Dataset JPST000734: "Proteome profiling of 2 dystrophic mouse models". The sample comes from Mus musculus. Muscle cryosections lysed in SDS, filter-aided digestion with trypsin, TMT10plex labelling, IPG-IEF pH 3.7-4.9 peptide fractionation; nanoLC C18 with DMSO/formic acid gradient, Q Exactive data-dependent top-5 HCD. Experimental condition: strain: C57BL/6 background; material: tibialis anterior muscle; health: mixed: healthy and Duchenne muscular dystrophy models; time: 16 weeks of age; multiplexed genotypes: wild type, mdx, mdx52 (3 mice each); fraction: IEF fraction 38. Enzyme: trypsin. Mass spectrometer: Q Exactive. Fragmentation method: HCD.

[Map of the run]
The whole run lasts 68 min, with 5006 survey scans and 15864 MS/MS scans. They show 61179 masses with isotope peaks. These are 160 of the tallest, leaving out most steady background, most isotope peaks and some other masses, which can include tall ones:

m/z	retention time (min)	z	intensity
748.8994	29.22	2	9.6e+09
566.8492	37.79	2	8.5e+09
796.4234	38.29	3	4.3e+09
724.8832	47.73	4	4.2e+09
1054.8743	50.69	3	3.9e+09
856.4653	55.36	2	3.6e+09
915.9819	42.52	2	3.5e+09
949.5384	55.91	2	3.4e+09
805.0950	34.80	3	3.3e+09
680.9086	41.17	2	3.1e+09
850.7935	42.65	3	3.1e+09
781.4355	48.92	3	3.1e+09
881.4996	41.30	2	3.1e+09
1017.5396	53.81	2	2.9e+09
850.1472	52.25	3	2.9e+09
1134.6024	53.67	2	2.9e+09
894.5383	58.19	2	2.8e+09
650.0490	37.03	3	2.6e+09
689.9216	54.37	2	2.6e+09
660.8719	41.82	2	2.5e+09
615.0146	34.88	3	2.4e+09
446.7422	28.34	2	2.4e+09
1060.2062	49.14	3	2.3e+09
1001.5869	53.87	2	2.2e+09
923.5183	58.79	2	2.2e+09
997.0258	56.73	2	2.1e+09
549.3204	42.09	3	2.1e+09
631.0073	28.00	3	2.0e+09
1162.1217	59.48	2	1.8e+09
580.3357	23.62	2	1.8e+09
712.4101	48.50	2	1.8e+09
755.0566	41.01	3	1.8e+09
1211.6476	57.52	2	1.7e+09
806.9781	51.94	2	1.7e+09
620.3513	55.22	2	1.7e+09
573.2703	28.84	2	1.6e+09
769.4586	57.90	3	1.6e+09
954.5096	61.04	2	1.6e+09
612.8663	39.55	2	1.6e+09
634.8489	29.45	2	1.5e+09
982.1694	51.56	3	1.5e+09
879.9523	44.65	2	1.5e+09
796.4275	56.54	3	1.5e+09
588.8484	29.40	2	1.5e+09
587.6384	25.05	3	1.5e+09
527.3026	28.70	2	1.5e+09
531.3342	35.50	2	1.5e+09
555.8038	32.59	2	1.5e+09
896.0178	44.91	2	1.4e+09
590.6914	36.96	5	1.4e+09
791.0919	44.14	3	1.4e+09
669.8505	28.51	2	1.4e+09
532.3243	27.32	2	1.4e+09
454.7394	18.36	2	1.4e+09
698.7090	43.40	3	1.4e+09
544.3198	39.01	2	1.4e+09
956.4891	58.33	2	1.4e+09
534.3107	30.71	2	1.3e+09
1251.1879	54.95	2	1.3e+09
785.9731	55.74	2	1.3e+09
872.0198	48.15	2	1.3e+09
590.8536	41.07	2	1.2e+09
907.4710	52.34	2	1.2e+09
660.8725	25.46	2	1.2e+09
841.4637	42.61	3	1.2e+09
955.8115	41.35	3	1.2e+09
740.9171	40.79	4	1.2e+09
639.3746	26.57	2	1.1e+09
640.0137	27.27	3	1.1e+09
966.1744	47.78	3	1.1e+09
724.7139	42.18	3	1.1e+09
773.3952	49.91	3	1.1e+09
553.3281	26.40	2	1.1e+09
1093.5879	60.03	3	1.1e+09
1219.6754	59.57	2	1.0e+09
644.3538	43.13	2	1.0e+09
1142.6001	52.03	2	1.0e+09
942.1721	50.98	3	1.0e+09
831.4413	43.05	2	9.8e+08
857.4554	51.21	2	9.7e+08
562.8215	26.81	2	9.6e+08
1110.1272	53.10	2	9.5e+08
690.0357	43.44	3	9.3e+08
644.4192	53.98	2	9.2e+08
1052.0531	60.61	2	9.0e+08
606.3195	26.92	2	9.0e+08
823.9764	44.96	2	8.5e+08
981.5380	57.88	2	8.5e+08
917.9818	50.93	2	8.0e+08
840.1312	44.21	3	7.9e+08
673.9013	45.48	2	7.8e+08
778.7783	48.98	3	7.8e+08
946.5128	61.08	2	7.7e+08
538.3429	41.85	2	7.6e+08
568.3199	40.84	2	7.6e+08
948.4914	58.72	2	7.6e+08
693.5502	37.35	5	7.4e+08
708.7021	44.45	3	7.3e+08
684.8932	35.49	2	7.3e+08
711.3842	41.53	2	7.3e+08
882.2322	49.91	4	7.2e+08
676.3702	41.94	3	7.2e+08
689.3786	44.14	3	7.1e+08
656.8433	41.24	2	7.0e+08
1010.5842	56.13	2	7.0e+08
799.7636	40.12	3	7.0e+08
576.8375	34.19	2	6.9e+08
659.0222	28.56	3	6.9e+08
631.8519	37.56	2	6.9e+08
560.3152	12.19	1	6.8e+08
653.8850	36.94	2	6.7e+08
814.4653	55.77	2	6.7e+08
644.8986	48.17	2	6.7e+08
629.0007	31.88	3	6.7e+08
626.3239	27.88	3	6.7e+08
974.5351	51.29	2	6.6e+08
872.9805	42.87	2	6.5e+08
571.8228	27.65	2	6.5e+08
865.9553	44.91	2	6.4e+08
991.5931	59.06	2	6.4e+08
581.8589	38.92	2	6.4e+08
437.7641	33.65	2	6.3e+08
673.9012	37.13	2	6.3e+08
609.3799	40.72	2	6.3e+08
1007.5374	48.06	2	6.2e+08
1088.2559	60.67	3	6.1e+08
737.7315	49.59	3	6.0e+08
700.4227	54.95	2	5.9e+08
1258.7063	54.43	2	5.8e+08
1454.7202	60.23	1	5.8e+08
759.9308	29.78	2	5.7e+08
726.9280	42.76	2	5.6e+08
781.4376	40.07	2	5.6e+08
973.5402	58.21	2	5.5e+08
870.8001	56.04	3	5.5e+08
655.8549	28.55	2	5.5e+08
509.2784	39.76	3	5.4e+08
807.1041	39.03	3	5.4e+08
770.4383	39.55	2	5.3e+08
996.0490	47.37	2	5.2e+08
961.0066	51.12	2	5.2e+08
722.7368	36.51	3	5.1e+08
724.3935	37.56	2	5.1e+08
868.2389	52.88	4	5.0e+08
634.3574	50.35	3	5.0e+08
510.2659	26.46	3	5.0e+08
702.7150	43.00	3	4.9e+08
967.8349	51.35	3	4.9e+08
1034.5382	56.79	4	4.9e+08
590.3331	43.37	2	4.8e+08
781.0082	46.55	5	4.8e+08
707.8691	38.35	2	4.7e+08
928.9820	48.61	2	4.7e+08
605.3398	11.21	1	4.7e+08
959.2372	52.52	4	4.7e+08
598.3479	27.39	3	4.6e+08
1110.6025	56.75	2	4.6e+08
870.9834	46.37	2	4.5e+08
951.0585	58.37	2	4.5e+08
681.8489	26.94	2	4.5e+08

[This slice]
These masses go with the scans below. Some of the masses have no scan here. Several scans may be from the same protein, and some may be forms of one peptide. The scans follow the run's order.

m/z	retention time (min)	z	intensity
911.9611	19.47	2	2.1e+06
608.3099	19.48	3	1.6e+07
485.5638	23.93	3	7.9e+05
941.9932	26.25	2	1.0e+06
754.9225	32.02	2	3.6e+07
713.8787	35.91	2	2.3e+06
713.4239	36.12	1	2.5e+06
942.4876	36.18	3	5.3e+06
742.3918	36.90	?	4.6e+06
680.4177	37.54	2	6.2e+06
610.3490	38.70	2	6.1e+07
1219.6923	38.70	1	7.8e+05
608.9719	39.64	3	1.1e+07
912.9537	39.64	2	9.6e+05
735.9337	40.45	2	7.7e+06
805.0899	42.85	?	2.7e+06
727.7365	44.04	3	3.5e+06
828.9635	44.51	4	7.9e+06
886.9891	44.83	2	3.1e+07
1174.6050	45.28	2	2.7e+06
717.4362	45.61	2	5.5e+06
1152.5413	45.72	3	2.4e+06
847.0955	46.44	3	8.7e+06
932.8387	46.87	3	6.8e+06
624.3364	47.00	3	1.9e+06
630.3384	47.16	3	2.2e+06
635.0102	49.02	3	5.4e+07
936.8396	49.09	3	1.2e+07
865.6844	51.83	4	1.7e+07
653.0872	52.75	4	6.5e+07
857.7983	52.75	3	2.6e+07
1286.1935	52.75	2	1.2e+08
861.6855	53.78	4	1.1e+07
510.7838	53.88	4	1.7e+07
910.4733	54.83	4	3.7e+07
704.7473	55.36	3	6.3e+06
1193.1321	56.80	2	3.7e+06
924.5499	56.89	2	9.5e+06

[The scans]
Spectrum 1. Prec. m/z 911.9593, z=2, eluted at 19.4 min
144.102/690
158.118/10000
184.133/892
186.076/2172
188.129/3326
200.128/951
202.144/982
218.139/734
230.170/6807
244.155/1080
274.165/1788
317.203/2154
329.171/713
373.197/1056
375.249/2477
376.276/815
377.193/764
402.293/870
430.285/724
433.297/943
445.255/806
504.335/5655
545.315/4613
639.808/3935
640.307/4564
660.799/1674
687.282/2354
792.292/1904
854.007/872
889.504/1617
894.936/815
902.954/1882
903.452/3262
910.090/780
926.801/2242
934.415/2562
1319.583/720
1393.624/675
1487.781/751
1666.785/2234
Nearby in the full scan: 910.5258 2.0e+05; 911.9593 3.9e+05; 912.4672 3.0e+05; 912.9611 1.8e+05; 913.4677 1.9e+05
Ions assigned: 376.276 (y1 +K(tmt)), 433.297 (y2 +G), 504.335 (y3 +A), 889.504 (y6 +RND), 445.255 (y6^2), 639.808 (y9^2 +NC(cam)D), 1393.624 (y10 +D), 317.203 (b1 +(tmt)-S), 430.285 (b2 +I), 545.315 (b3 +D), 934.415 (b6 +NC(cam)D), 1319.583 (b9 +RND), 402.293 (a2), 902.954 (precursor-H2O^2), 903.452 (precursor-NH3^2), 230.170 (cleaved tag), 640.307 (y9^2 iso1)
Proposed peptides:
1. (tmt)-SIDNC(cam)DRNDAGK(tmt), probability 0.99

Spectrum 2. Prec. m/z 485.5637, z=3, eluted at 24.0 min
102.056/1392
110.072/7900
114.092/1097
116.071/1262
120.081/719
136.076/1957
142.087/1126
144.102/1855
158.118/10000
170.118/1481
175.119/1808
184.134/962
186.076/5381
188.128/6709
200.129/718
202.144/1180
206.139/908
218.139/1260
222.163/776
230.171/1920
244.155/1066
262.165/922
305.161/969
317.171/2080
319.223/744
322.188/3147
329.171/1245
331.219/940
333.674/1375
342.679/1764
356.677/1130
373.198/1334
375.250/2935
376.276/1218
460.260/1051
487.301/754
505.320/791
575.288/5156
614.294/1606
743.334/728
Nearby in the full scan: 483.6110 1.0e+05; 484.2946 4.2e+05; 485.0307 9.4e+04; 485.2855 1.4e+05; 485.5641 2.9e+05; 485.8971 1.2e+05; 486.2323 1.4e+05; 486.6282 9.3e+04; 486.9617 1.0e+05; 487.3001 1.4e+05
Ions assigned: 175.119 (y1 +R), 322.188 (y2 +F), 614.294 (y4 +YE), 743.334 (y5 +E), 331.219 (b1 +(tmt)-T), 460.260 (b2 +E), 575.288 (b3 +D), 356.677 (b4^2 +H), 305.161 (y2-NH3), 102.056 (immonium E), 110.072 (immonium H), 120.081 (immonium F), 136.076 (immonium Y), 230.171 (cleaved tag)
Proposed peptides:
1. (tmt)-TEDHEYEFR, probability 0.99

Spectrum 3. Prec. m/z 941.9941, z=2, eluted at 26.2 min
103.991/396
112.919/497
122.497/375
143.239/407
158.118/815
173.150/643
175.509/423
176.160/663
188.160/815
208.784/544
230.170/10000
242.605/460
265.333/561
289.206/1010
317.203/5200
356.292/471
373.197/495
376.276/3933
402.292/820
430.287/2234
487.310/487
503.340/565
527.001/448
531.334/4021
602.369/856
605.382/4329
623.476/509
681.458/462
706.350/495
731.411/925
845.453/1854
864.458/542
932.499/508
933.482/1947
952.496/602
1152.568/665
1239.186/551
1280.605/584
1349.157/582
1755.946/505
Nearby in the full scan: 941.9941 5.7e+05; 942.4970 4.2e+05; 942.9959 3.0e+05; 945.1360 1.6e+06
Ions assigned: 376.276 (y1 +K(tmt)), 605.382 (y3 +TQ), 864.458 (y6 +GSD), 1152.568 (y9 +NSS), 317.203 (b1 +(tmt)-S), 430.287 (b2 +L), 531.334 (b3 +T), 602.369 (b4 +A), 731.411 (b5 +E), 845.453 (b6 +N), 932.499 (b7 +S), 487.310 (y2-NH3), 289.206 (a1), 402.292 (a2), 503.340 (a3), 933.482 (precursor-NH3^2), 230.170 (cleaved tag)
Proposed peptides:
1. (tmt)-SLTAENSSGSDTQK(tmt), probability 0.99

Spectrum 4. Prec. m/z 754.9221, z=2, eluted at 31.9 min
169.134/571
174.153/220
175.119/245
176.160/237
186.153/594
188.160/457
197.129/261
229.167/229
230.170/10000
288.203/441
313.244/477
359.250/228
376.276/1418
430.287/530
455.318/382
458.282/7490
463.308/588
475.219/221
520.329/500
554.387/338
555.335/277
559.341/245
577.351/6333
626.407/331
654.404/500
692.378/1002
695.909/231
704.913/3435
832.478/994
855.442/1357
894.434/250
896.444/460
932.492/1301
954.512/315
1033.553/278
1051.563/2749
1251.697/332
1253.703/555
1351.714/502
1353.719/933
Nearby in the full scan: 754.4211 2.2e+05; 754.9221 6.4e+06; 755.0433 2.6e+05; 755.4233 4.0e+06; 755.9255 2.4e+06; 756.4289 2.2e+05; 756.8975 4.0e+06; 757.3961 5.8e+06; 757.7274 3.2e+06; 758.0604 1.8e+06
Ions assigned: 376.276 (y1 +K(tmt)), 463.308 (y2 +S), 520.329 (y3 +G), 577.351 (y4 +G), 692.378 (y5 +D), 855.442 (y6 +Y), 954.512 (y7 +V), 1051.563 (y8 +P), 458.282 (b1 +(tmt)-K(succ)), 555.335 (b2 +P), 654.404 (b3 +V), 932.492 (b5 +YD), 359.250 (y1-NH3), 559.341 (y4-H2O), 1033.553 (y8-H2O), 430.287 (a1), 626.407 (a3), 169.134 (int PV-CO), 197.129 (int PV), 475.219 (int PVYD), 230.170 (cleaved tag)
Proposed peptides:
1. (tmt)-K(succ)PVYDGGSK(tmt), probability 0.90

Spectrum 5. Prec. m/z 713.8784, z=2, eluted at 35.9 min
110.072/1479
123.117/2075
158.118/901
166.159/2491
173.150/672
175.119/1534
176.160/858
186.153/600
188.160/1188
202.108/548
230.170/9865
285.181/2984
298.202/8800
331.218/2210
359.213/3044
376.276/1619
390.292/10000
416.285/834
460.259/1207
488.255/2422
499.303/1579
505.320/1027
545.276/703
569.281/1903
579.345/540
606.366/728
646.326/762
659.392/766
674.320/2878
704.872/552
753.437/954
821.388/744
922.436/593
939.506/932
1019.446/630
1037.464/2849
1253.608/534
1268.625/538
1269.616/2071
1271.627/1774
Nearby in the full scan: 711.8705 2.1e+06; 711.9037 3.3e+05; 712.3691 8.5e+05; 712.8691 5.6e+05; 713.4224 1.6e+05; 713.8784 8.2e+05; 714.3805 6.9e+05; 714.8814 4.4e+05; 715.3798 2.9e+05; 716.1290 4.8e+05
Ions assigned: none made
Proposed peptides: unknown

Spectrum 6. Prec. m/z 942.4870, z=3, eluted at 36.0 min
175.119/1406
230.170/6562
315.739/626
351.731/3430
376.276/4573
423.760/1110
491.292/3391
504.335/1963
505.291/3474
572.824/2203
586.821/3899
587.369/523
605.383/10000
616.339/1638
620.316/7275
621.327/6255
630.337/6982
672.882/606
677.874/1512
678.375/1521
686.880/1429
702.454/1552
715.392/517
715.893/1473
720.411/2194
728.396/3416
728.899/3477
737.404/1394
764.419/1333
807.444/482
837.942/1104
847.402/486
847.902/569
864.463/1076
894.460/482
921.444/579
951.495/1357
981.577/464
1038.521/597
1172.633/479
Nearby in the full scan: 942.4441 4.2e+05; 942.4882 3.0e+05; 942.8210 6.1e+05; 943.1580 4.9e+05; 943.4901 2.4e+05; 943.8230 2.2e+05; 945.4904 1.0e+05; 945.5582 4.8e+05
Compared with scan 3, this peptide measures about 942.47 Da heavier. The peaks in common include that scan's y1, y3 and y6.
Ions assigned: 376.276 (y1 +K(tmt)), 504.335 (y2 +Q), 605.383 (y3 +T), 720.411 (y4 +D), 807.444 (y5 +S), 864.463 (y6 +G), 951.495 (y7 +S), 1038.521 (y8 +S), 702.454 (b2 +(tmt)-K(tmt)D), 351.731 (b2^2), 423.760 (b4^2 +SG), 505.291 (b5^2 +Y), 1172.633 (b6 +Y), 586.821 (b6^2), 630.337 (b7^2 +S), 686.880 (b8^2 +L), 737.404 (b9^2 +T), 894.460 (b12^2 +AEN), 587.369 (y3-H2O), 621.327 (b7-H2O^2), 677.874 (b8-H2O^2), 728.396 (b9-H2O^2), 230.170 (cleaved tag), 678.375 (b8-H2O^2 iso1), 728.899 (b9-H2O^2 iso1)
Proposed peptides:
1. (tmt)-K(tmt)DSGYYSLTAENSSGSDTQK(tmt), probability 0.99

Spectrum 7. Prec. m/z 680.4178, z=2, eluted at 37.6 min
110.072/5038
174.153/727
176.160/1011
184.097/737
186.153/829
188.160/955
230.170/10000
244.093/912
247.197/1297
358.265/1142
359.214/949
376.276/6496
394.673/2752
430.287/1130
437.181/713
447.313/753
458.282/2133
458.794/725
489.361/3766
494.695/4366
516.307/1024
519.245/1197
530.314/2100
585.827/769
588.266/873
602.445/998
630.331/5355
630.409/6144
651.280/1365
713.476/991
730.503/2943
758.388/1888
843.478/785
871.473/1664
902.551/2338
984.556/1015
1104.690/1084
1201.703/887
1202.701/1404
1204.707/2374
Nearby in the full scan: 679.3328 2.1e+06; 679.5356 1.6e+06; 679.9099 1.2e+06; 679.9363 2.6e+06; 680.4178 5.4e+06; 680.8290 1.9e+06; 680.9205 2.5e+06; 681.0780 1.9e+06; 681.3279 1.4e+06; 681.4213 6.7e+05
Ions assigned: 376.276 (y1 +K(tmt)), 489.361 (y2 +L), 602.445 (y3 +I), 730.503 (y4 +Q), 902.551 (y6 +GD), 458.282 (b1 +(tmt)-K(succ)), 630.331 (b3 +GD), 758.388 (b4 +Q), 871.473 (b5 +I), 984.556 (b6 +L), 358.265 (y1-H2O), 713.476 (y4-NH3), 430.287 (a1), 843.478 (a5), 230.170 (cleaved tag)
Proposed peptides:
1. (tmt)-K(succ)GDQILK(tmt), probability 0.90

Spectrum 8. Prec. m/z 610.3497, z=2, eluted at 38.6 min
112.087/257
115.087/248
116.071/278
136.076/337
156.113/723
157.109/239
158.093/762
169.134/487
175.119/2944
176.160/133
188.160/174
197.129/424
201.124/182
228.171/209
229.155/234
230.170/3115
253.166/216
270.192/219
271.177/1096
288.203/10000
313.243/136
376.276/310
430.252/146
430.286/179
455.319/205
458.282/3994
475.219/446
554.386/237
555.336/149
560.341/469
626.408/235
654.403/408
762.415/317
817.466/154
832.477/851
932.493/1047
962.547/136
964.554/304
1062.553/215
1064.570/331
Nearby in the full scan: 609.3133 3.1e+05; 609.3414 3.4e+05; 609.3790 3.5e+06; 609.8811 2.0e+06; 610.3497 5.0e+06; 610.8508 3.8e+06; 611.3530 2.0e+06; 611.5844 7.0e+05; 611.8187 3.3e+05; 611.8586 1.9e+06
Ions assigned: 175.119 (y1 +R), 288.203 (y2 +L), 762.415 (y6), 458.282 (b1 +(tmt)-K(succ)), 555.336 (b2 +P), 654.403 (b3 +V), 817.466 (b4 +Y), 932.493 (b5 +D), 157.109 (y1-H2O), 158.093 (y1-NH3), 270.192 (y2-H2O), 271.177 (y2-NH3), 430.286 (a1), 626.408 (a3), 169.134 (int PV-CO), 197.129 (int PV), 475.219 (int PVYD), 112.087 (immonium R-NH3), 136.076 (immonium Y), 230.170 (cleaved tag)
Proposed peptides:
1. (tmt)-K(succ)PVYDLR, probability 0.90

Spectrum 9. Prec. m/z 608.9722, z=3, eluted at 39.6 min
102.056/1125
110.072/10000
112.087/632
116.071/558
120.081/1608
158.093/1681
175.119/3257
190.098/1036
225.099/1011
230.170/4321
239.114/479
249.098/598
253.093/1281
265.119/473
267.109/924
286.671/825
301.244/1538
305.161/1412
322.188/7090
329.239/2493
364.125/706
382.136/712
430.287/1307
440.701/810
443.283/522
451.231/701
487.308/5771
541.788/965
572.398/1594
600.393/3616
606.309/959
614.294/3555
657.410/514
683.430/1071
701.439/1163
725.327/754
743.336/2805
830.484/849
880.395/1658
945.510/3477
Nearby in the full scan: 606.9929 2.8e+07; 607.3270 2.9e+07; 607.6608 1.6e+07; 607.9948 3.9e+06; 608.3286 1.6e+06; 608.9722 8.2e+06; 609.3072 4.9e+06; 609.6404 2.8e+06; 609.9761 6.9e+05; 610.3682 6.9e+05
Against scan 2, the neutral mass is about 370.23 Da heavier. Shared peaks include that scan's y1, y2, y4 and y5. Moved by the same mass, divided by the ion's charge: scan 2's b1 to 701.439 (b5 here), b2 to 830.484 (b6 here), b3 to 945.510 (b7 here), b4^2 to 541.788 (b8^2 here).
Ions assigned: 175.119 (y1 +R), 322.188 (y2 +F), 451.231 (y3 +E), 614.294 (y4 +Y), 743.336 (y5 +E), 880.395 (y6 +H), 440.701 (y6^2), 329.239 (b1 +(tmt)-V), 430.287 (b2 +T), 487.308 (b3 +G), 600.393 (b4 +L), 701.439 (b5 +T), 830.484 (b6 +E), 945.510 (b7 +D), 541.788 (b8^2 +H), 606.309 (b9^2 +E), 158.093 (y1-NH3), 305.161 (y2-NH3), 725.327 (y5-H2O), 683.430 (b5-H2O), 301.244 (a1), 572.398 (a4), 225.099 (int DH-CO), 239.114 (int HE-CO), 249.098 (int HE-H2O), 253.093 (int DH), 267.109 (int HE), 364.125 (int EDH-H2O), 382.136 (int EDH), 102.056 (immonium E), 110.072 (immonium H), 112.087 (immonium R-NH3), 120.081 (immonium F), 230.170 (cleaved tag)
Proposed peptides:
1. (tmt)-VTGLTEDHEYEFR, probability 0.99

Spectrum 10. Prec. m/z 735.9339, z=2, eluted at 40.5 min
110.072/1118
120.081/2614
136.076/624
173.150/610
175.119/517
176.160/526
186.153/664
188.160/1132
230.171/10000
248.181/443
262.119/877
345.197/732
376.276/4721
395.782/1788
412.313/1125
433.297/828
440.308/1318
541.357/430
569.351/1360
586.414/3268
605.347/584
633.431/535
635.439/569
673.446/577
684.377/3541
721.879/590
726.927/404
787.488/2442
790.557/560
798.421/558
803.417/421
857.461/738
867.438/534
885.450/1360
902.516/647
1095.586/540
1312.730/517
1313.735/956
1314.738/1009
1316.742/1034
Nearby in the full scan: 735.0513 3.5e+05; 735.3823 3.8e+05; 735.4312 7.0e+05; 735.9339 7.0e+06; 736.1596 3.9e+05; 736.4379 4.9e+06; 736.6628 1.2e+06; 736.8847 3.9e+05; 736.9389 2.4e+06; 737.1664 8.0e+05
Ions assigned: 376.276 (y1 +K(tmt)), 586.414 (y3 +PI), 673.446 (y4 +S), 787.488 (y6 +GG), 902.516 (y7 +D), 440.308 (b2 +(tmt)-PL), 569.351 (b3 +E), 684.377 (b4 +D), 798.421 (b6 +GG), 885.450 (b7 +S), 1095.586 (b9 +PI), 867.438 (b7-H2O), 412.313 (a2), 541.357 (a3), 857.461 (a7), 726.927 (precursor-H2O^2), 230.171 (cleaved tag)
Proposed peptides:
1. (tmt)-PLEDGGSPIK(tmt), probability 0.99

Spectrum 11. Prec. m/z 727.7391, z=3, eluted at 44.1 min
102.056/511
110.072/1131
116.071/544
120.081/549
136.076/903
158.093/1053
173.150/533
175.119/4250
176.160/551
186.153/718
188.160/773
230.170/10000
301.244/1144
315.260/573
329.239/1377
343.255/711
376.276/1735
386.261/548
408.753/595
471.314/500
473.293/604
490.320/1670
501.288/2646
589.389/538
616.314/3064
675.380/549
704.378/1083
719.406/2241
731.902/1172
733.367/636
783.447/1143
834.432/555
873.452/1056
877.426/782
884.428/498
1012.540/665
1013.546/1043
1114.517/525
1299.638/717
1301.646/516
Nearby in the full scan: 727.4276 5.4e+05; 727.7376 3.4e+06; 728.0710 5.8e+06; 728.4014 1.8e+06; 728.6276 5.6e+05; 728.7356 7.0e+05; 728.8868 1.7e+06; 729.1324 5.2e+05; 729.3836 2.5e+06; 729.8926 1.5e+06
Ions assigned: 175.119 (y1 +R), 719.406 (y7), 834.432 (y8 +D), 783.447 (y12^2), 329.239 (b1 +(tmt)-V), 386.261 (b2 +G), 501.288 (b3 +D), 616.314 (b4 +D), 877.426 (b6 +AW(kyn)), 731.902 (b9^2 +IK(tmt)D), 158.093 (y1-NH3), 301.244 (a1), 473.293 (a3), 230.170 (cleaved tag)
Proposed peptides:
1. (tmt)-VGDDAW(kyn)IK(tmt)DTTGTALR, probability 0.90

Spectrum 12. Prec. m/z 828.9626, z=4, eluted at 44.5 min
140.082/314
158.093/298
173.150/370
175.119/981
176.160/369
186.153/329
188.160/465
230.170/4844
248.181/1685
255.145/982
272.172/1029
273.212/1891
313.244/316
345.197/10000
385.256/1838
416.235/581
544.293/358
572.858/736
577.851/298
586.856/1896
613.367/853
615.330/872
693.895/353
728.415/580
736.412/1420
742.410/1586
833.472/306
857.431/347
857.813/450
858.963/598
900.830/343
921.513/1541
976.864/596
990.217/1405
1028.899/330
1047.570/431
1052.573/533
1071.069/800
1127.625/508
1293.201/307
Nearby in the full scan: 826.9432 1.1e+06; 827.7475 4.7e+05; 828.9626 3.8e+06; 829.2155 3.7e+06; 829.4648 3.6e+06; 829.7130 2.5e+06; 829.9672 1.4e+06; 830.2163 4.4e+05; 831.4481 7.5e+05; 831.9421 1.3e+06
Ions assigned: 175.119 (y1 +R), 272.172 (y2 +P), 385.256 (y3 +L), 613.367 (y5 +VE), 742.410 (y6 +E), 857.431 (y7 +D), 693.895 (y10^2 +TAK(tmt)), 921.513 (y15^2), 1071.069 (y18^2 +PSD), 833.472 (y19^3 +K(tmt)), 990.217 (y25^3), 345.197 (b1 +(tmt)-N(deam)), 416.235 (b2 +A), 544.293 (b4 +AG), 615.330 (b5 +A), 728.415 (b6 +I), 586.856 (b8^2 +SK(tmt)), 736.412 (b11^2 +PSD), 858.963 (b14^2 +STG), 857.813 (b20^3), 900.830 (b21^3 +E), 976.864 (b23^3 +VE), 158.093 (y1-NH3), 255.145 (y2-NH3), 577.851 (b8-H2O^2), 230.170 (cleaved tag)
Proposed peptides:
1. (tmt)-N(deam)AAGAISK(tmt)PSDSTGPITAK(tmt)DEVELPR, probability 0.99

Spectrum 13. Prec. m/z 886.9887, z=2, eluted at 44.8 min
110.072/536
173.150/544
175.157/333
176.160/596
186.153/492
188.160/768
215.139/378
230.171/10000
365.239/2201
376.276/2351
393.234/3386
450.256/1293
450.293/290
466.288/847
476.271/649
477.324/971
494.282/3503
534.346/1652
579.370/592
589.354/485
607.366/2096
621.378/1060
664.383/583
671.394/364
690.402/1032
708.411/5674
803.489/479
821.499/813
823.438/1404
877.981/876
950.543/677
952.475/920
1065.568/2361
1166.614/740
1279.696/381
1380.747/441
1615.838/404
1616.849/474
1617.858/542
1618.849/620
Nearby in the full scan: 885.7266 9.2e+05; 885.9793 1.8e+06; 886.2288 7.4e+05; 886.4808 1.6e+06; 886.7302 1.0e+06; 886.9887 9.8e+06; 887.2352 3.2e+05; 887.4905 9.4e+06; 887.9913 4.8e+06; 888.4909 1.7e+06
Ions assigned: 376.276 (y1 +K(tmt)), 477.324 (y2 +T), 534.346 (y3 +G), 621.378 (y4 +S), 823.438 (y6 +N(deam)S), 952.475 (y7 +E), 1166.614 (y9 +TL), 1279.696 (y10 +L), 1380.747 (y11 +T), 393.234 (b1 +(tmt)-Y), 494.282 (b2 +T), 607.366 (b3 +L), 708.411 (b4 +T), 821.499 (b5 +L), 950.543 (b6 +E), 1065.568 (b7 +N(deam)), 476.271 (b2-H2O), 589.354 (b3-H2O), 690.402 (b4-H2O), 803.489 (b5-H2O), 365.239 (a1), 466.288 (a2), 579.370 (a3), 877.981 (precursor-H2O^2), 215.139 (int TL), 230.171 (cleaved tag)
Proposed peptides:
1. (tmt)-YTLTLEN(deam)SSGTK(tmt), probability 0.85

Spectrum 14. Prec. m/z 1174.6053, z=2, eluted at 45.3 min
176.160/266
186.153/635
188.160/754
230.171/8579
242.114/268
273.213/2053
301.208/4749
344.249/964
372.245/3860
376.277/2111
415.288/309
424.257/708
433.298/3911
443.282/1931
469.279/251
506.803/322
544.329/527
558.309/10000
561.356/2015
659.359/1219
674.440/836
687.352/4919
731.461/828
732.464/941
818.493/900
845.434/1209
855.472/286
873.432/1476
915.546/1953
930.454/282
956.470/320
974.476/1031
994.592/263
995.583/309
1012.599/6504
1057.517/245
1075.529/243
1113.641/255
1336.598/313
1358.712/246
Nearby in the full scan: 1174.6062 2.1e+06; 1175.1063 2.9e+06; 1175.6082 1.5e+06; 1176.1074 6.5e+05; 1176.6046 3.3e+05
Ions assigned: 376.277 (y1 +K(tmt)), 433.298 (y2 +G), 561.356 (y3 +Q), 674.440 (y4 +L), 731.461 (y5 +G), 818.493 (y6 +S), 915.546 (y7 +P), 1012.599 (y8 +P), 1113.641 (y9 +T), 301.208 (b1 +(tmt)-A), 372.245 (b2 +A), 443.282 (b3 +A), 558.309 (b4 +D), 687.352 (b5 +E), 873.432 (b6 +W), 974.476 (b7 +T), 1075.529 (b8 +T), 1336.598 (b10 +C(cam)T), 544.329 (y3-NH3), 994.592 (y8-H2O), 995.583 (y8-NH3), 956.470 (b7-H2O), 1057.517 (b8-H2O), 273.213 (a1), 344.249 (a2), 415.288 (a3), 659.359 (a5), 845.434 (a6), 242.114 (int PSG), 230.171 (cleaved tag)
Proposed peptides:
1. (tmt)-AAADEWTTC(cam)TPPSGLQGK(tmt), probability 0.99

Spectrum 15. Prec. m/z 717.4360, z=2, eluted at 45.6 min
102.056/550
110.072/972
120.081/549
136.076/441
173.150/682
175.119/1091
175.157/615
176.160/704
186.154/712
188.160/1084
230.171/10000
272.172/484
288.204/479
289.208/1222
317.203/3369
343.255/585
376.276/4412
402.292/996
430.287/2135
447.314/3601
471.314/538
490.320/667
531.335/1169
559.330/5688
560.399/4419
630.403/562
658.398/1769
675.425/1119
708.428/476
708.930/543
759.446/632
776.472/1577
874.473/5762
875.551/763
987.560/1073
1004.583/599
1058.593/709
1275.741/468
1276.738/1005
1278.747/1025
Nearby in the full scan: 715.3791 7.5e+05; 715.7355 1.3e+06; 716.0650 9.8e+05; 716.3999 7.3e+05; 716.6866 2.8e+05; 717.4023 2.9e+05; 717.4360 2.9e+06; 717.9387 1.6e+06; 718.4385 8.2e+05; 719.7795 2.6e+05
Ions assigned: 376.276 (y1 +K(tmt)), 447.314 (y2 +A), 560.399 (y3 +I), 675.425 (y4 +N(deam)), 776.472 (y5 +T), 1004.583 (y7 +EV), 317.203 (b1 +(tmt)-S), 430.287 (b2 +L), 559.330 (b3 +E), 658.398 (b4 +V), 759.446 (b5 +T), 874.473 (b6 +N(deam)), 987.560 (b7 +I), 1058.593 (b8 +A), 289.208 (a1), 402.292 (a2), 531.335 (a3), 630.403 (a4), 708.428 (precursor-H2O^2), 102.056 (immonium E), 230.171 (cleaved tag), 708.930 (precursor-H2O^2 iso1)
Proposed peptides:
1. (tmt)-SLEVTN(deam)IAK(tmt), probability 0.99

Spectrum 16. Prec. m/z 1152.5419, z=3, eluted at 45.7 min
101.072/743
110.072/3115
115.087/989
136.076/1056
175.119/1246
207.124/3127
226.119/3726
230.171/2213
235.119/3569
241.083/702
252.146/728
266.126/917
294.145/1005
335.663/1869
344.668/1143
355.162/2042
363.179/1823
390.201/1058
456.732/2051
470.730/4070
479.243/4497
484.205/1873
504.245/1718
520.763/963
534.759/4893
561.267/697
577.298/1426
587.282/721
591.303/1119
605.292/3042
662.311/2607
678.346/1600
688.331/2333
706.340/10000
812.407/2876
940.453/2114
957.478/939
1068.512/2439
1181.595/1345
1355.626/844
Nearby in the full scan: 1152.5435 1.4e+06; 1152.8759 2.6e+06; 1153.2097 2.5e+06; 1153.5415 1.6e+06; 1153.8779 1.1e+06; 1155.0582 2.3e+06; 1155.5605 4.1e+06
Ions assigned: 175.119 (y1 +R), 812.407 (y6), 1355.626 (y11), 390.201 (b1 +(tmt)-C(cam)), 504.245 (b2 +N), 605.292 (b3 +T), 706.340 (b4 +T), 940.453 (b6 +PH), 470.730 (b6^2), 1068.512 (b7 +Q), 534.759 (b7^2), 1181.595 (b8 +I), 591.303 (b8^2), 587.282 (b3-H2O), 688.331 (b4-H2O), 577.298 (a3), 678.346 (a4), 207.124 (int PH-CO), 226.119 (int PQ), 235.119 (int PH), 266.126 (int HQ), 355.162 (int PQE), 363.179 (int PHQ), 484.205 (int PQEE), 101.072 (immonium Q), 110.072 (immonium H), 136.076 (immonium Y), 230.171 (cleaved tag)
Proposed peptides:
1. (tmt)-C(cam)NTTPHQIPQEEYTATGLEEN(deam)AQYQFR, probability 0.85

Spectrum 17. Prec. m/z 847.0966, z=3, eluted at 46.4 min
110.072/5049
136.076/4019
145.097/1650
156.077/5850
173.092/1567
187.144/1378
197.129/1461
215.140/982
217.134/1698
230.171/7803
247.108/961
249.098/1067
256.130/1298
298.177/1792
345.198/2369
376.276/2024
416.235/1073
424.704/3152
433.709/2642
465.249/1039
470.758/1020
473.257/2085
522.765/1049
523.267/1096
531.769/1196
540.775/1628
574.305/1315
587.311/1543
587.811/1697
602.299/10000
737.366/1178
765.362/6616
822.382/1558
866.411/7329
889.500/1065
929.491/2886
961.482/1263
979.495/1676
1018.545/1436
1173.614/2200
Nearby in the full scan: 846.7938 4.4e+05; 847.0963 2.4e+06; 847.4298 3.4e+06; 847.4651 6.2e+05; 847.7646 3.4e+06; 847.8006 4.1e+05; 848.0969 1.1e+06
Ions assigned: 156.077 (y1 +H), 929.491 (y6), 465.249 (y6^2), 1173.614 (y8 +PF), 587.311 (y8^2), 345.198 (b1 +(tmt)-D), 416.235 (b2 +A), 473.257 (b3 +G), 602.299 (b4 +E), 765.362 (b5 +Y), 866.411 (b6 +T), 979.495 (b7 +I), 961.482 (b7-H2O), 574.305 (a4), 737.366 (a5), 145.097 (int TA-CO), 173.092 (int TA), 187.144 (int TI-CO), 197.129 (int TI-H2O), 215.140 (int TI), 889.500 (int PFGTK(tmt)E), 110.072 (immonium H), 136.076 (immonium Y), 230.171 (cleaved tag), 587.811 (y8^2 iso1)
Proposed peptides:
1. (tmt)-DAGEYTITATNPFGTK(tmt)EEH, probability 0.99

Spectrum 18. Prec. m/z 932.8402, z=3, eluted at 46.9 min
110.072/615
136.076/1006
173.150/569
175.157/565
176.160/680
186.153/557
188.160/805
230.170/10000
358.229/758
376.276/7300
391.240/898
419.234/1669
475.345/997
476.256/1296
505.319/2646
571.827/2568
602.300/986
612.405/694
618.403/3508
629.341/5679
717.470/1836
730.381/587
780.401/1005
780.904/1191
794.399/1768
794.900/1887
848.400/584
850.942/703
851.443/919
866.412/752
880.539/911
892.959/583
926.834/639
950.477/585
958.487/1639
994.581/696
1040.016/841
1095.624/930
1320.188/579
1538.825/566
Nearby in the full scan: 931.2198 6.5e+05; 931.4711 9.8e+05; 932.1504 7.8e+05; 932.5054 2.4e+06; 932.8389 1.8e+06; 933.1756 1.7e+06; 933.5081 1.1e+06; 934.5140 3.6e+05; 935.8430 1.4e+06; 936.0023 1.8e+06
Ions assigned: 376.276 (y1 +K(tmt)), 505.319 (y2 +E), 618.403 (y3 +L), 717.470 (y4 +V), 880.539 (y5 +Y), 994.581 (y6 +N), 1095.624 (y7 +T), 1538.825 (y12), 730.381 (b10^2), 794.900 (b11^2 +E), 851.443 (b12^2 +I), 892.959 (b13-H2O^2), 950.477 (b14-NH3^2), 926.834 (precursor-H2O^3), 136.076 (immonium Y), 230.170 (cleaved tag)
Proposed peptides:
1. (tmt)-W(kyn)GPPK(tmt)DDGGSEITNYVLEK(tmt), probability 0.80

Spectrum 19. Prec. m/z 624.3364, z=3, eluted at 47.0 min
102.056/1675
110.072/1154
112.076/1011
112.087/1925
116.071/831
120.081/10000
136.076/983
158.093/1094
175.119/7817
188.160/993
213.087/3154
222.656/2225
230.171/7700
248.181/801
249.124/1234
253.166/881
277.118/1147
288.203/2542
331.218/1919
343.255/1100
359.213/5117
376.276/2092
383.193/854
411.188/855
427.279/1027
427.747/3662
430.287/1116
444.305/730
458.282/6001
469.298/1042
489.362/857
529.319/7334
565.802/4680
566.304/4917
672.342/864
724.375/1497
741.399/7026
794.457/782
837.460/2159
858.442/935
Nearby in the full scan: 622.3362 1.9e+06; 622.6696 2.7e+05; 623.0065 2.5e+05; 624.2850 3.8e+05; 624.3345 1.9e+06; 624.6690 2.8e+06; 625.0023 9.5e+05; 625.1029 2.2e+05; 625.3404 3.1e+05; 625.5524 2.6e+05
Ions assigned: 175.119 (y1 +R), 331.218 (y2 +R), 444.305 (y3 +L), 222.656 (y3^2), 427.747 (y7^2), 565.802 (y9^2 +FE), 359.213 (b1 +(tmt)-E), 458.282 (b2 +V), 529.319 (b3 +A), 741.399 (b5 +PD), 158.093 (y1-NH3), 427.279 (y3-NH3), 724.375 (y6-NH3), 837.460 (y7-NH3), 430.287 (a2), 213.087 (int PD), 249.124 (int FE-CO), 277.118 (int FE), 383.193 (int VAPD), 411.188 (int ELD(-h2o)A), 102.056 (immonium E), 112.087 (immonium R-NH3), 120.081 (immonium F), 230.171 (cleaved tag), 566.304 (y9^2 iso1)
Proposed peptides:
1. (tmt)-EVAPDFELD(-h2o)AELRR, probability 0.75
2. (tmt)-EVAPDFELDAE(-h2o)LRR, probability 0.10

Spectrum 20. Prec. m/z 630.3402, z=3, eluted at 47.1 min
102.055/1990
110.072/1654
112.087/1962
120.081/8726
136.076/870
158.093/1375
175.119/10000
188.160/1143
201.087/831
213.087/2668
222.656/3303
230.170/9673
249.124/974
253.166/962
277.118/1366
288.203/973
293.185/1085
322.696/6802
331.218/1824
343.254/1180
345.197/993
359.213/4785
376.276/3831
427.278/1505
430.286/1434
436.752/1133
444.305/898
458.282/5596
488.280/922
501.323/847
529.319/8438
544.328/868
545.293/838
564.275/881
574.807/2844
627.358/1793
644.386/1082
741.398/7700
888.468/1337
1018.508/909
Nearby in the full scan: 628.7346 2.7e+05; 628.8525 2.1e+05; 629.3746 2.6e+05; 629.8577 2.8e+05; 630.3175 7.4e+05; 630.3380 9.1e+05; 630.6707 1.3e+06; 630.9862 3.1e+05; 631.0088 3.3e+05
Ions assigned: 175.119 (y1 +R), 331.218 (y2 +R), 444.305 (y3 +L), 222.656 (y3^2), 644.386 (y5 +AE), 322.696 (y5^2), 436.752 (y7^2 +LD), 574.807 (y9^2 +FE), 359.213 (b1 +(tmt)-E), 458.282 (b2 +V), 529.319 (b3 +A), 741.398 (b5 +PD), 888.468 (b6 +F), 158.093 (y1-NH3), 427.278 (y3-NH3), 627.358 (y5-NH3), 430.286 (a2), 501.323 (a3), 201.087 (int AE), 213.087 (int PD), 249.124 (int FE-CO), 277.118 (int FE), 102.055 (immonium E), 112.087 (immonium R-NH3), 120.081 (immonium F), 230.170 (cleaved tag)
Proposed peptides:
1. (tmt)-EVAPDFELDAELRR, probability 0.99

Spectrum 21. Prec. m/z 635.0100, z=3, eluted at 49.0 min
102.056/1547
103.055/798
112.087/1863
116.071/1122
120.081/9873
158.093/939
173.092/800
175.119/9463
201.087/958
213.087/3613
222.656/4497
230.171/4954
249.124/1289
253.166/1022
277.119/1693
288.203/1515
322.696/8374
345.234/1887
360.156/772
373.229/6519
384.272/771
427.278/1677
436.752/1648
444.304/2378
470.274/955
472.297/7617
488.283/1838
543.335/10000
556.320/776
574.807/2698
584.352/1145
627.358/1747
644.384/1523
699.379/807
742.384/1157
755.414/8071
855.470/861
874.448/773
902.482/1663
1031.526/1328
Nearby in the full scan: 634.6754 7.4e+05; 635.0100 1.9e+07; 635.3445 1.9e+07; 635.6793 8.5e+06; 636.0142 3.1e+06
Compared with scan 20, this peptide measures about 14.01 Da heavier. Shared peaks include that scan's y1, y3, y3^2, y5, y5^2, y7^2 and y9^2. Shifted by that mass: scan 20's b1 to 373.229, b2 to 472.297, b3 to 543.335, b5 to 755.414, b6 to 902.482.
Ions assigned: 175.119 (y1 +R), 444.304 (y3 +LR), 222.656 (y3^2), 644.384 (y5 +AE), 322.696 (y5^2), 436.752 (y7^2 +LD), 574.807 (y9^2 +FE), 373.229 (b1 +(tmt)-E(me)), 472.297 (b2 +V), 543.335 (b3 +A), 755.414 (b5 +PD), 902.482 (b6 +F), 1031.526 (b7 +E), 158.093 (y1-NH3), 427.278 (y3-NH3), 556.320 (y4-NH3), 627.358 (y5-NH3), 742.384 (y6-NH3), 855.470 (y7-NH3), 345.234 (a1), 173.092 (int AE-CO), 201.087 (int AE), 213.087 (int PD), 249.124 (int FE-CO), 277.119 (int FE), 360.156 (int PDF), 470.274 (int AELR), 102.056 (immonium E), 112.087 (immonium R-NH3), 120.081 (immonium F), 230.171 (cleaved tag)
Proposed peptides:
1. (tmt)-E(me)VAPDFELDAELRR, probability 0.90

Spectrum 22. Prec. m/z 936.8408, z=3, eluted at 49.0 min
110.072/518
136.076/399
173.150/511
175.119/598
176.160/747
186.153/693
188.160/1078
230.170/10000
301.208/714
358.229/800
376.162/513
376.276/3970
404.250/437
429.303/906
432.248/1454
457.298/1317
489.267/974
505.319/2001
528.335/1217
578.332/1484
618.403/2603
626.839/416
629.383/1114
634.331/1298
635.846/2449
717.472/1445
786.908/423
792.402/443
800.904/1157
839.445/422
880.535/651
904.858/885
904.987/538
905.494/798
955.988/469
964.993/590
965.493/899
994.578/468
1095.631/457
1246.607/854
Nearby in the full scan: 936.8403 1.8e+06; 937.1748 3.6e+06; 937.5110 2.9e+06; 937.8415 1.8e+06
Ions assigned: 376.276 (y1 +K(tmt)), 505.319 (y2 +E), 618.403 (y3 +L), 717.472 (y4 +V), 880.535 (y5 +Y), 994.578 (y6 +N), 1095.631 (y7 +T), 432.248 (b1 +(tmt)-W(ox)), 489.267 (b2 +G), 578.332 (b6^2), 635.846 (b7^2 +D), 800.904 (b11^2), 964.993 (b14^2 +ITN), 626.839 (b7-H2O^2), 955.988 (b14-H2O^2), 404.250 (a1), 839.445 (int PPK(tmt)DDG), 136.076 (immonium Y), 230.170 (cleaved tag), 965.493 (b14^2 iso1)
Proposed peptides:
1. (tmt)-W(ox)GPPK(tmt)DDGGSEITNYVLEK(tmt), probability 0.90

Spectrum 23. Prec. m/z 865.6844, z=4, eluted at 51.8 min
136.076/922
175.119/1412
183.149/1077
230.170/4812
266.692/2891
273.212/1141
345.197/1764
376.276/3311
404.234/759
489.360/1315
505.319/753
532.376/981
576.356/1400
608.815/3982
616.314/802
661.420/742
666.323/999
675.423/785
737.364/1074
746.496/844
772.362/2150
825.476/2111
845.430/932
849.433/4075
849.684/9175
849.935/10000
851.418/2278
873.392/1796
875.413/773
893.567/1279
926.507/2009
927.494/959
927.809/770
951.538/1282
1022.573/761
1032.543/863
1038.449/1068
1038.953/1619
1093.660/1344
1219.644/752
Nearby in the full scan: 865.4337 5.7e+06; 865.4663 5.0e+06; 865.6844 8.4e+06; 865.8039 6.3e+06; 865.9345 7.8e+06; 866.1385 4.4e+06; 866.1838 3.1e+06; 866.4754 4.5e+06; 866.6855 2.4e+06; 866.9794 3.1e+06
Ions assigned: 175.119 (y1 +R), 532.376 (y2 +K(tmt)), 266.692 (y2^2), 661.420 (y3 +E), 1093.660 (y7), 825.476 (y13^2), 926.507 (y15^2 +SD), 1032.543 (y17^2 +PD), 345.197 (b1 +(tmt)-D), 616.314 (b4-CH4SO), 875.413 (b6-CH4SO), 404.234 (a2), 849.433 (precursor-CH4SO^4), 136.076 (immonium Y), 230.170 (cleaved tag), 849.684 (precursor-CH4SO^4 iso1), 849.935 (precursor-CH4SO^4 iso2)
Proposed peptides:
1. (tmt)-DSM(ox)TVC(cam)WNRPDSDGGSEIIGYIVEK(tmt)R as its M+1 isotope, probability 0.75
2. (tmt)-DSMTVC(cam)W(ox)NRPDSDGGSEIIGYIVEK(tmt)R as its M+1 isotope, probability 0.10

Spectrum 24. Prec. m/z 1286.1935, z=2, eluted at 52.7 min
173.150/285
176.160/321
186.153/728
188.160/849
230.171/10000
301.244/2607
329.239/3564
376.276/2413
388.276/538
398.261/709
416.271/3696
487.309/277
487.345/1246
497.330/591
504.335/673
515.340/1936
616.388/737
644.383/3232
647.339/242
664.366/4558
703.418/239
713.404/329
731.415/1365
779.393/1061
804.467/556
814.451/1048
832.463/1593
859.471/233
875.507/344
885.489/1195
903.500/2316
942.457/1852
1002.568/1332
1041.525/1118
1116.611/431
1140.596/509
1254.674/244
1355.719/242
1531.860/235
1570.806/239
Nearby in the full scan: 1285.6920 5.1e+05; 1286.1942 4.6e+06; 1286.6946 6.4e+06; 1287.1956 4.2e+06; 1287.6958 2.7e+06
Ions assigned: 376.276 (y1 +K(tmt)), 504.335 (y2 +Q), 664.366 (y3 +C(cam)), 779.393 (y4 +D), 942.457 (y5 +Y), 1041.525 (y6 +V), 1140.596 (y7 +V), 329.239 (b1 +(tmt)-V), 416.271 (b2 +S), 515.340 (b3 +V), 644.383 (b4 +E), 731.415 (b5 +S), 832.463 (b6 +T), 903.500 (b7 +A), 1002.568 (b8 +V), 1116.611 (b9 +N), 487.309 (y2-NH3), 647.339 (y3-NH3), 398.261 (b2-H2O), 497.330 (b3-H2O), 713.404 (b5-H2O), 814.451 (b6-H2O), 885.489 (b7-H2O), 301.244 (a1), 388.276 (a2), 487.345 (a3), 616.388 (a4), 703.418 (a5), 804.467 (a6), 875.507 (a7), 230.171 (cleaved tag)
Proposed peptides:
1. (tmt)-VSVESTAVNTTLVVYDC(cam)QK(tmt), probability 0.99

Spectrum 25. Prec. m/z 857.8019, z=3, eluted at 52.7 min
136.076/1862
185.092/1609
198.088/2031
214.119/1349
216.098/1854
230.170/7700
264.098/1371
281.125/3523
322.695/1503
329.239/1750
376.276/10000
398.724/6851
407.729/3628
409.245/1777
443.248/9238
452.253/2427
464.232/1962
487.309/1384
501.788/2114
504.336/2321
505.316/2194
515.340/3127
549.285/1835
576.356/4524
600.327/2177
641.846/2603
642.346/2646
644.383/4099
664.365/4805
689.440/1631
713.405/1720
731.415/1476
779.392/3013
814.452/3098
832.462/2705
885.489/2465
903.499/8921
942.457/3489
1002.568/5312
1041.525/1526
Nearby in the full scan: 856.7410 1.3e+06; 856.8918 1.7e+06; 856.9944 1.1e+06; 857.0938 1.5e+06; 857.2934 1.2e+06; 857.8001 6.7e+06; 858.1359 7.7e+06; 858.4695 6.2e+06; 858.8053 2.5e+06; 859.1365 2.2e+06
The same neutral mass as scan 24, at another charge and at about the same time. Shared peaks include scan 24's b7, b8, y1, y2, y3, y4, y5 and y6.
Ions assigned: 376.276 (y1 +K(tmt)), 504.336 (y2 +Q), 664.365 (y3 +C(cam)), 779.392 (y4 +D), 942.457 (y5 +Y), 1041.525 (y6 +V), 329.239 (b1 +(tmt)-V), 515.340 (b3 +SV), 644.383 (b4 +E), 731.415 (b5 +S), 832.462 (b6 +T), 903.499 (b7 +A), 1002.568 (b8 +V), 487.309 (y2-NH3), 713.405 (b5-H2O), 814.452 (b6-H2O), 885.489 (b7-H2O), 198.088 (int NT-H2O), 214.119 (int VN), 216.098 (int NT), 136.076 (immonium Y), 230.170 (cleaved tag)
Proposed peptides:
1. (tmt)-VSVESTAVNTTLVVYDC(cam)QK(tmt), probability 0.99

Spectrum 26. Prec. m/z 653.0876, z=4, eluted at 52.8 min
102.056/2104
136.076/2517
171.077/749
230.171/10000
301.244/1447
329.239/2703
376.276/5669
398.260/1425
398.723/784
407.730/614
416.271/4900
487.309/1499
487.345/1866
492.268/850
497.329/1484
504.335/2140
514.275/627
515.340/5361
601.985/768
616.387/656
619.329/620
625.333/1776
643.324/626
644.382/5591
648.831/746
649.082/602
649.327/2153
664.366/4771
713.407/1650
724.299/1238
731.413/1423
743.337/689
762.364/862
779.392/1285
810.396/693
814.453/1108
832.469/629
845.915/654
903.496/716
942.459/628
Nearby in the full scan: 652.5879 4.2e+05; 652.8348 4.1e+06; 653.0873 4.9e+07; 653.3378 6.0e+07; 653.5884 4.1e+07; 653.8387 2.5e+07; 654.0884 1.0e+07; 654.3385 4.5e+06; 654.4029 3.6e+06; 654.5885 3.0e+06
Ions assigned: none made
Proposed peptides: no reliable match

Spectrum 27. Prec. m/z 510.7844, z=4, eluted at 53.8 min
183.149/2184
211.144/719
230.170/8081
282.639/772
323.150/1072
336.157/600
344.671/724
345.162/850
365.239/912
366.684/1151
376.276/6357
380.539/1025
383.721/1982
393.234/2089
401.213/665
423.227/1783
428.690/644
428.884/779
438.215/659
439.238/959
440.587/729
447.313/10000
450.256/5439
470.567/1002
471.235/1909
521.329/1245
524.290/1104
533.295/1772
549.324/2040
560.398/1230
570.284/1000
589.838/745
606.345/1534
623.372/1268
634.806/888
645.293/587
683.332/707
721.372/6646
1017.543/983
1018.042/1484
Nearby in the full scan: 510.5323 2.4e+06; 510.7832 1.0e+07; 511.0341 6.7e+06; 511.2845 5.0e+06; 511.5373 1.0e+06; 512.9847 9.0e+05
Ions assigned: 376.276 (y1 +K(tmt)), 447.313 (y2 +A), 560.398 (y3 +I), 393.234 (b1 +(tmt)-Y), 450.256 (b2 +G), 549.324 (b3 +V), 606.345 (b4 +G), 721.372 (b5 +D), 439.238 (y6-H2O^2), 365.239 (a1), 521.329 (a3), 183.149 (int PI-CO), 211.144 (int PI), 230.170 (cleaved tag)
Proposed peptides:
1. (tmt)-YGVGDPILTEPAIAK(tmt) plus a calcium ion in place of two protons (+37.947 Da), site not determined, probability 0.90

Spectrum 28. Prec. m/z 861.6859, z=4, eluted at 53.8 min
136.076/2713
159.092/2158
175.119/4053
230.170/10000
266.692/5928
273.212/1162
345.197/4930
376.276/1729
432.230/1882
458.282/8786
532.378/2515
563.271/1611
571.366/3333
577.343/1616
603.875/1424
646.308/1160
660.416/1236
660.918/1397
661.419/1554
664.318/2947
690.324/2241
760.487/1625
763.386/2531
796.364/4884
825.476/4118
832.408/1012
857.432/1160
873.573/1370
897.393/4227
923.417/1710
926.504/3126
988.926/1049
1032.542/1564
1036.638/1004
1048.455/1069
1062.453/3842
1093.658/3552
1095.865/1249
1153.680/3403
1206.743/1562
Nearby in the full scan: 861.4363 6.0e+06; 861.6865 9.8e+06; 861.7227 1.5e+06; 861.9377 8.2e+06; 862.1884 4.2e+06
Ions assigned: 175.119 (y1 +R), 532.378 (y2 +K(tmt)), 266.692 (y2^2), 661.419 (y3 +E), 760.487 (y4 +V), 873.573 (y5 +I), 1036.638 (y6 +Y), 1093.658 (y7 +G), 1206.743 (y8 +I), 603.875 (y8^2), 660.416 (y9^2 +I), 825.476 (y13^2), 926.504 (y15^2 +SD), 1032.542 (y17^2 +PD), 345.197 (b1 +(tmt)-D), 432.230 (b2 +S), 563.271 (b3 +M), 664.318 (b4 +T), 763.386 (b5 +V), 923.417 (b6 +C(cam)), 690.324 (b9^2 +WNR), 796.364 (b11^2 +PD), 897.393 (b13^2 +SD), 1062.453 (b17^2), 646.308 (b4-H2O), 988.926 (b16-H2O^2), 136.076 (immonium Y), 159.092 (immonium W), 230.170 (cleaved tag), 660.918 (y9^2 iso1)
Proposed peptides:
1. (tmt)-DSMTVC(cam)WNRPDSDGGSEIIGYIVEK(tmt)R as its M+1 isotope, probability 0.99

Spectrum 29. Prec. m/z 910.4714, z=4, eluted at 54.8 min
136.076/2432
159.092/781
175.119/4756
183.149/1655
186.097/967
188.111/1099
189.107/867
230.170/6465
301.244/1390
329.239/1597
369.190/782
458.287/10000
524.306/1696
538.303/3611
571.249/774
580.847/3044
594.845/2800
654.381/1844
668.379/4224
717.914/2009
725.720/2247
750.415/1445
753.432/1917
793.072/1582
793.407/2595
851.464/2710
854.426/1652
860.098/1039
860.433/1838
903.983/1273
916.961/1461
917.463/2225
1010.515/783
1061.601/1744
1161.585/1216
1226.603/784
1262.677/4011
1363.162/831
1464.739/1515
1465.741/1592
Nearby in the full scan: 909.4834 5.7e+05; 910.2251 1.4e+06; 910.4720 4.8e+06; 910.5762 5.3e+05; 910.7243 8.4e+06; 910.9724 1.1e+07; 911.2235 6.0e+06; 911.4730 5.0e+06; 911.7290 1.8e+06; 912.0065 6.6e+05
Ions assigned: 175.119 (y1 +R), 750.415 (y6), 851.464 (y7 +T), 1061.601 (y9 +PI), 1262.677 (y12 +GGS), 1464.739 (y14 +SD), 916.961 (y17^2 +RPD), 329.239 (b1 +(tmt)-V), 458.287 (b4^2 +NK(tmt)D), 538.303 (b5^2 +C(cam)), 594.845 (b6^2 +I), 668.379 (b7^2 +F), 717.914 (b8^2 +V), 753.432 (b9^2 +A), 903.983 (b11^2 +WD), 725.720 (b14^3 +RPD), 793.072 (b16^3 +SD), 860.098 (b19^3 +GGS), 301.244 (a1), 369.190 (int DRP), 136.076 (immonium Y), 159.092 (immonium W), 230.170 (cleaved tag), 793.407 (b16^3 iso1), 860.433 (b19^3 iso1), 917.463 (y17^2 iso1), 1465.741 (y14 iso1)
Proposed peptides:
1. (tmt)-VNK(tmt)DC(cam)IFVAWDRPDSDGGSPITGYLIER, probability 0.99

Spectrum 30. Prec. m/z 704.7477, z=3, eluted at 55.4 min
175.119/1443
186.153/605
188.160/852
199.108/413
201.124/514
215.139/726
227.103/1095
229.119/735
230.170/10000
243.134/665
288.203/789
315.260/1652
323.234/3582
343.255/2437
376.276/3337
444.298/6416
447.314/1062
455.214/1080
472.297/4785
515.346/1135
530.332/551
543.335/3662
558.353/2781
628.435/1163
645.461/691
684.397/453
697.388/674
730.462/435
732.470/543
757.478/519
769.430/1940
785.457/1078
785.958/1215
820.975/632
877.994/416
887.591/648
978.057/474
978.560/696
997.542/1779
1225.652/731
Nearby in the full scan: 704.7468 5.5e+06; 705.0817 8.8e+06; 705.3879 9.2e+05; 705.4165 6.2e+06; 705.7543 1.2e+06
Ions assigned: none made
Proposed peptides: unassigned

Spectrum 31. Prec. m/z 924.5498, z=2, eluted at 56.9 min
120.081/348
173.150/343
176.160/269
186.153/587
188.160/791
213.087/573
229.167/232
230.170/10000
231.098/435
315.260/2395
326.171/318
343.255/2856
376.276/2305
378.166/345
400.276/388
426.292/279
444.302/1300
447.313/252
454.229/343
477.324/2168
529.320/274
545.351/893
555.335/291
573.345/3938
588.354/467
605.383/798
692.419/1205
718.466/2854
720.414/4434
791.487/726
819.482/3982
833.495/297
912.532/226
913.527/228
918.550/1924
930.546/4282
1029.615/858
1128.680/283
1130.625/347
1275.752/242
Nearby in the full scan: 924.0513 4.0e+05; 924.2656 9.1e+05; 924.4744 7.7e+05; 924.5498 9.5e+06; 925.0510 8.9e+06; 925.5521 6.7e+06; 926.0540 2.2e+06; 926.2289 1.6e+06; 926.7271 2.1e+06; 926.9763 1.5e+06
Ions assigned: 376.276 (y1 +K(tmt)), 477.324 (y2 +T), 605.383 (y3 +Q), 718.466 (y4 +L), 833.495 (y5 +D), 930.546 (y6 +P), 1029.615 (y7 +V), 1128.680 (y8 +V), 1275.752 (y9 +F), 343.255 (b1 +(tmt)-I), 444.302 (b2 +T), 573.345 (b3 +Q(deam)), 720.414 (b4 +F), 819.482 (b5 +V), 918.550 (b6 +V), 1130.625 (b8 +PD), 588.354 (y3-NH3), 912.532 (y6-H2O), 913.527 (y6-NH3), 426.292 (b2-H2O), 555.335 (b3-H2O), 315.260 (a1), 545.351 (a3), 692.419 (a4), 791.487 (a5), 213.087 (int PD), 231.098 (int TQ(deam)), 326.171 (int PDL), 378.166 (int TQ(deam)F), 454.229 (int PDLQ), 120.081 (immonium F), 230.170 (cleaved tag)
Proposed peptides:
1. (tmt)-ITQ(deam)FVVPDLQTK(tmt), probability 0.99

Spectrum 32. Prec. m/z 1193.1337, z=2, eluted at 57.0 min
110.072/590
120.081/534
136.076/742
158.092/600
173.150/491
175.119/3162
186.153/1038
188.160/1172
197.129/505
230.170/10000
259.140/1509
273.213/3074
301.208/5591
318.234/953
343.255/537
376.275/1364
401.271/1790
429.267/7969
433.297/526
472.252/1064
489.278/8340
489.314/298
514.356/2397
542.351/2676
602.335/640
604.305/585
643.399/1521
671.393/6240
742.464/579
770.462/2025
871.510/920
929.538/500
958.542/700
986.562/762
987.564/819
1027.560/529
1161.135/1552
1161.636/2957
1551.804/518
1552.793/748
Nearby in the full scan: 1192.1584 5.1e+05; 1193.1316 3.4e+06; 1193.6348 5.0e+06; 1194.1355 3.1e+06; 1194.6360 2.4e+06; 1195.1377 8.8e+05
Ions assigned: 175.119 (y1 +R), 489.278 (y4 +NVT), 604.305 (y5 +D), 929.538 (y8 +LVI), 301.208 (b1 +(tmt)-A), 429.267 (b2 +Q), 542.351 (b3 +I), 671.393 (b4 +E), 770.462 (b5 +V), 871.510 (b6 +T), 958.542 (b7 +S), 158.092 (y1-NH3), 259.140 (y2-NH3), 472.252 (y4-NH3), 1027.560 (b8-H2O), 1551.804 (b12-H2O), 273.213 (a1), 401.271 (a2), 514.356 (a3), 643.399 (a4), 742.464 (a5), 1161.135 (precursor-CH4SO^2), 136.076 (immonium Y), 230.170 (cleaved tag), 1161.636 (precursor-CH4SO^2 iso1)
Proposed peptides:
1. (tmt)-AQIEVTSSYTM(ox)LVIDNVTR, probability 0.99

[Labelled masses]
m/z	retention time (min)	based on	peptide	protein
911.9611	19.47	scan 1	(tmt)-SIDNC(cam)DRNDAGK(tmt)	Ttn
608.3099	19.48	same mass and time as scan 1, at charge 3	(tmt)-SIDNC(cam)DRNDAGK(tmt)	Ttn
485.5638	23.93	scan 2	(tmt)-TEDHEYEFR	Ttn
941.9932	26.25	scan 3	(tmt)-SLTAENSSGSDTQK(tmt)	Ttn
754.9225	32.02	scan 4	(tmt)-K(succ)PVYDGGSK(tmt)	Ttn
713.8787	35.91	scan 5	unknown	-
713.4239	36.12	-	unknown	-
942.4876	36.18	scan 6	(tmt)-K(tmt)DSGYYSLTAENSSGSDTQK(tmt)	Ttn
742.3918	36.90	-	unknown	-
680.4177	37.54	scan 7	(tmt)-K(succ)GDQILK(tmt)	Ttn
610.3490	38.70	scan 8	(tmt)-K(succ)PVYDLR	Ttn
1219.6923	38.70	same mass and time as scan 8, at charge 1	(tmt)-K(succ)PVYDLR	Ttn
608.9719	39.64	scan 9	(tmt)-VTGLTEDHEYEFR	Ttn
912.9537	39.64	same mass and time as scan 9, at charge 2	(tmt)-VTGLTEDHEYEFR	Ttn
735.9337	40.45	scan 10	(tmt)-PLEDGGSPIK(tmt)	Ttn
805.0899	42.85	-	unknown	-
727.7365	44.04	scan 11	(tmt)-VGDDAW(kyn)IK(tmt)DTTGTALR	Ttn
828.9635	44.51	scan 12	(tmt)-N(deam)AAGAISK(tmt)PSDSTGPITAK(tmt)DEVELPR	Ttn
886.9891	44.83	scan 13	(tmt)-YTLTLEN(deam)SSGTK(tmt)	Ttn
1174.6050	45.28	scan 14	(tmt)-AAADEWTTC(cam)TPPSGLQGK(tmt)	Ttn
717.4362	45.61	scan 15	(tmt)-SLEVTN(deam)IAK(tmt)	Ttn
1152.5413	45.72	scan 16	(tmt)-C(cam)NTTPHQIPQEEYTATGLEEN(deam)AQYQFR	Ttn
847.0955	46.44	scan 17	(tmt)-DAGEYTITATNPFGTK(tmt)EEH	Ttn
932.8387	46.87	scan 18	(tmt)-W(kyn)GPPK(tmt)DDGGSEITNYVLEK(tmt) (uncertain)	Ttn, if the peptide is right
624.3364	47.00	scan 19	(tmt)-EVAPDFELD(-h2o)AELRR (site uncertain)	Ttn
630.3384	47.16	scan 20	(tmt)-EVAPDFELDAELRR	Ttn
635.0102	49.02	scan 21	(tmt)-E(me)VAPDFELDAELRR	Ttn
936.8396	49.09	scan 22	(tmt)-W(ox)GPPK(tmt)DDGGSEITNYVLEK(tmt)	Ttn
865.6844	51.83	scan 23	(tmt)-DSM(ox)TVC(cam)WNRPDSDGGSEIIGYIVEK(tmt)R as its M+1 isotope (site uncertain)	Ttn
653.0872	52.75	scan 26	unknown	-
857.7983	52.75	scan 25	(tmt)-VSVESTAVNTTLVVYDC(cam)QK(tmt)	Ttn
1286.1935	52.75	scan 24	(tmt)-VSVESTAVNTTLVVYDC(cam)QK(tmt)	Ttn
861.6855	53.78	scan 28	(tmt)-DSMTVC(cam)WNRPDSDGGSEIIGYIVEK(tmt)R as its M+1 isotope	Ttn
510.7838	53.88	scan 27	(tmt)-YGVGDPILTEPAIAK(tmt) with a calcium ion in place of two protons (+37.947 Da); the site is not settled	Ttn
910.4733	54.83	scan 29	(tmt)-VNK(tmt)DC(cam)IFVAWDRPDSDGGSPITGYLIER	Ttn
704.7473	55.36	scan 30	unknown	-
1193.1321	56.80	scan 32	(tmt)-AQIEVTSSYTM(ox)LVIDNVTR	Ttn
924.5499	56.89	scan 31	(tmt)-ITQ(deam)FVVPDLQTK(tmt)	Ttn

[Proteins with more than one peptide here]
- Scans 1, 2, 3, 4, 6, 7, 8, 9, 10, 11, 12, 13, 14, 15, 16, 17, 19, 20, 21, 22, 23, 24, 25, 27, 28, 29, 31 and 32: 24 peptides of Titin (Ttn, A2ASS6). These scans cover residues 20753-20772, 20892-20919, 21028-21054, 21257-21271, 21818-21836, 21886-21904, 22235-22253, 22285-22294, 22503-22530, 22560-22573, 22890-22896, 24800-24811, 25388-25413, 25613-25647, 25669-25681, 25870-25881, 26414-26422, 26833-26850, 26941-26959 and 27824-27830 of its 35213 residues. Scan 18 may belong here too.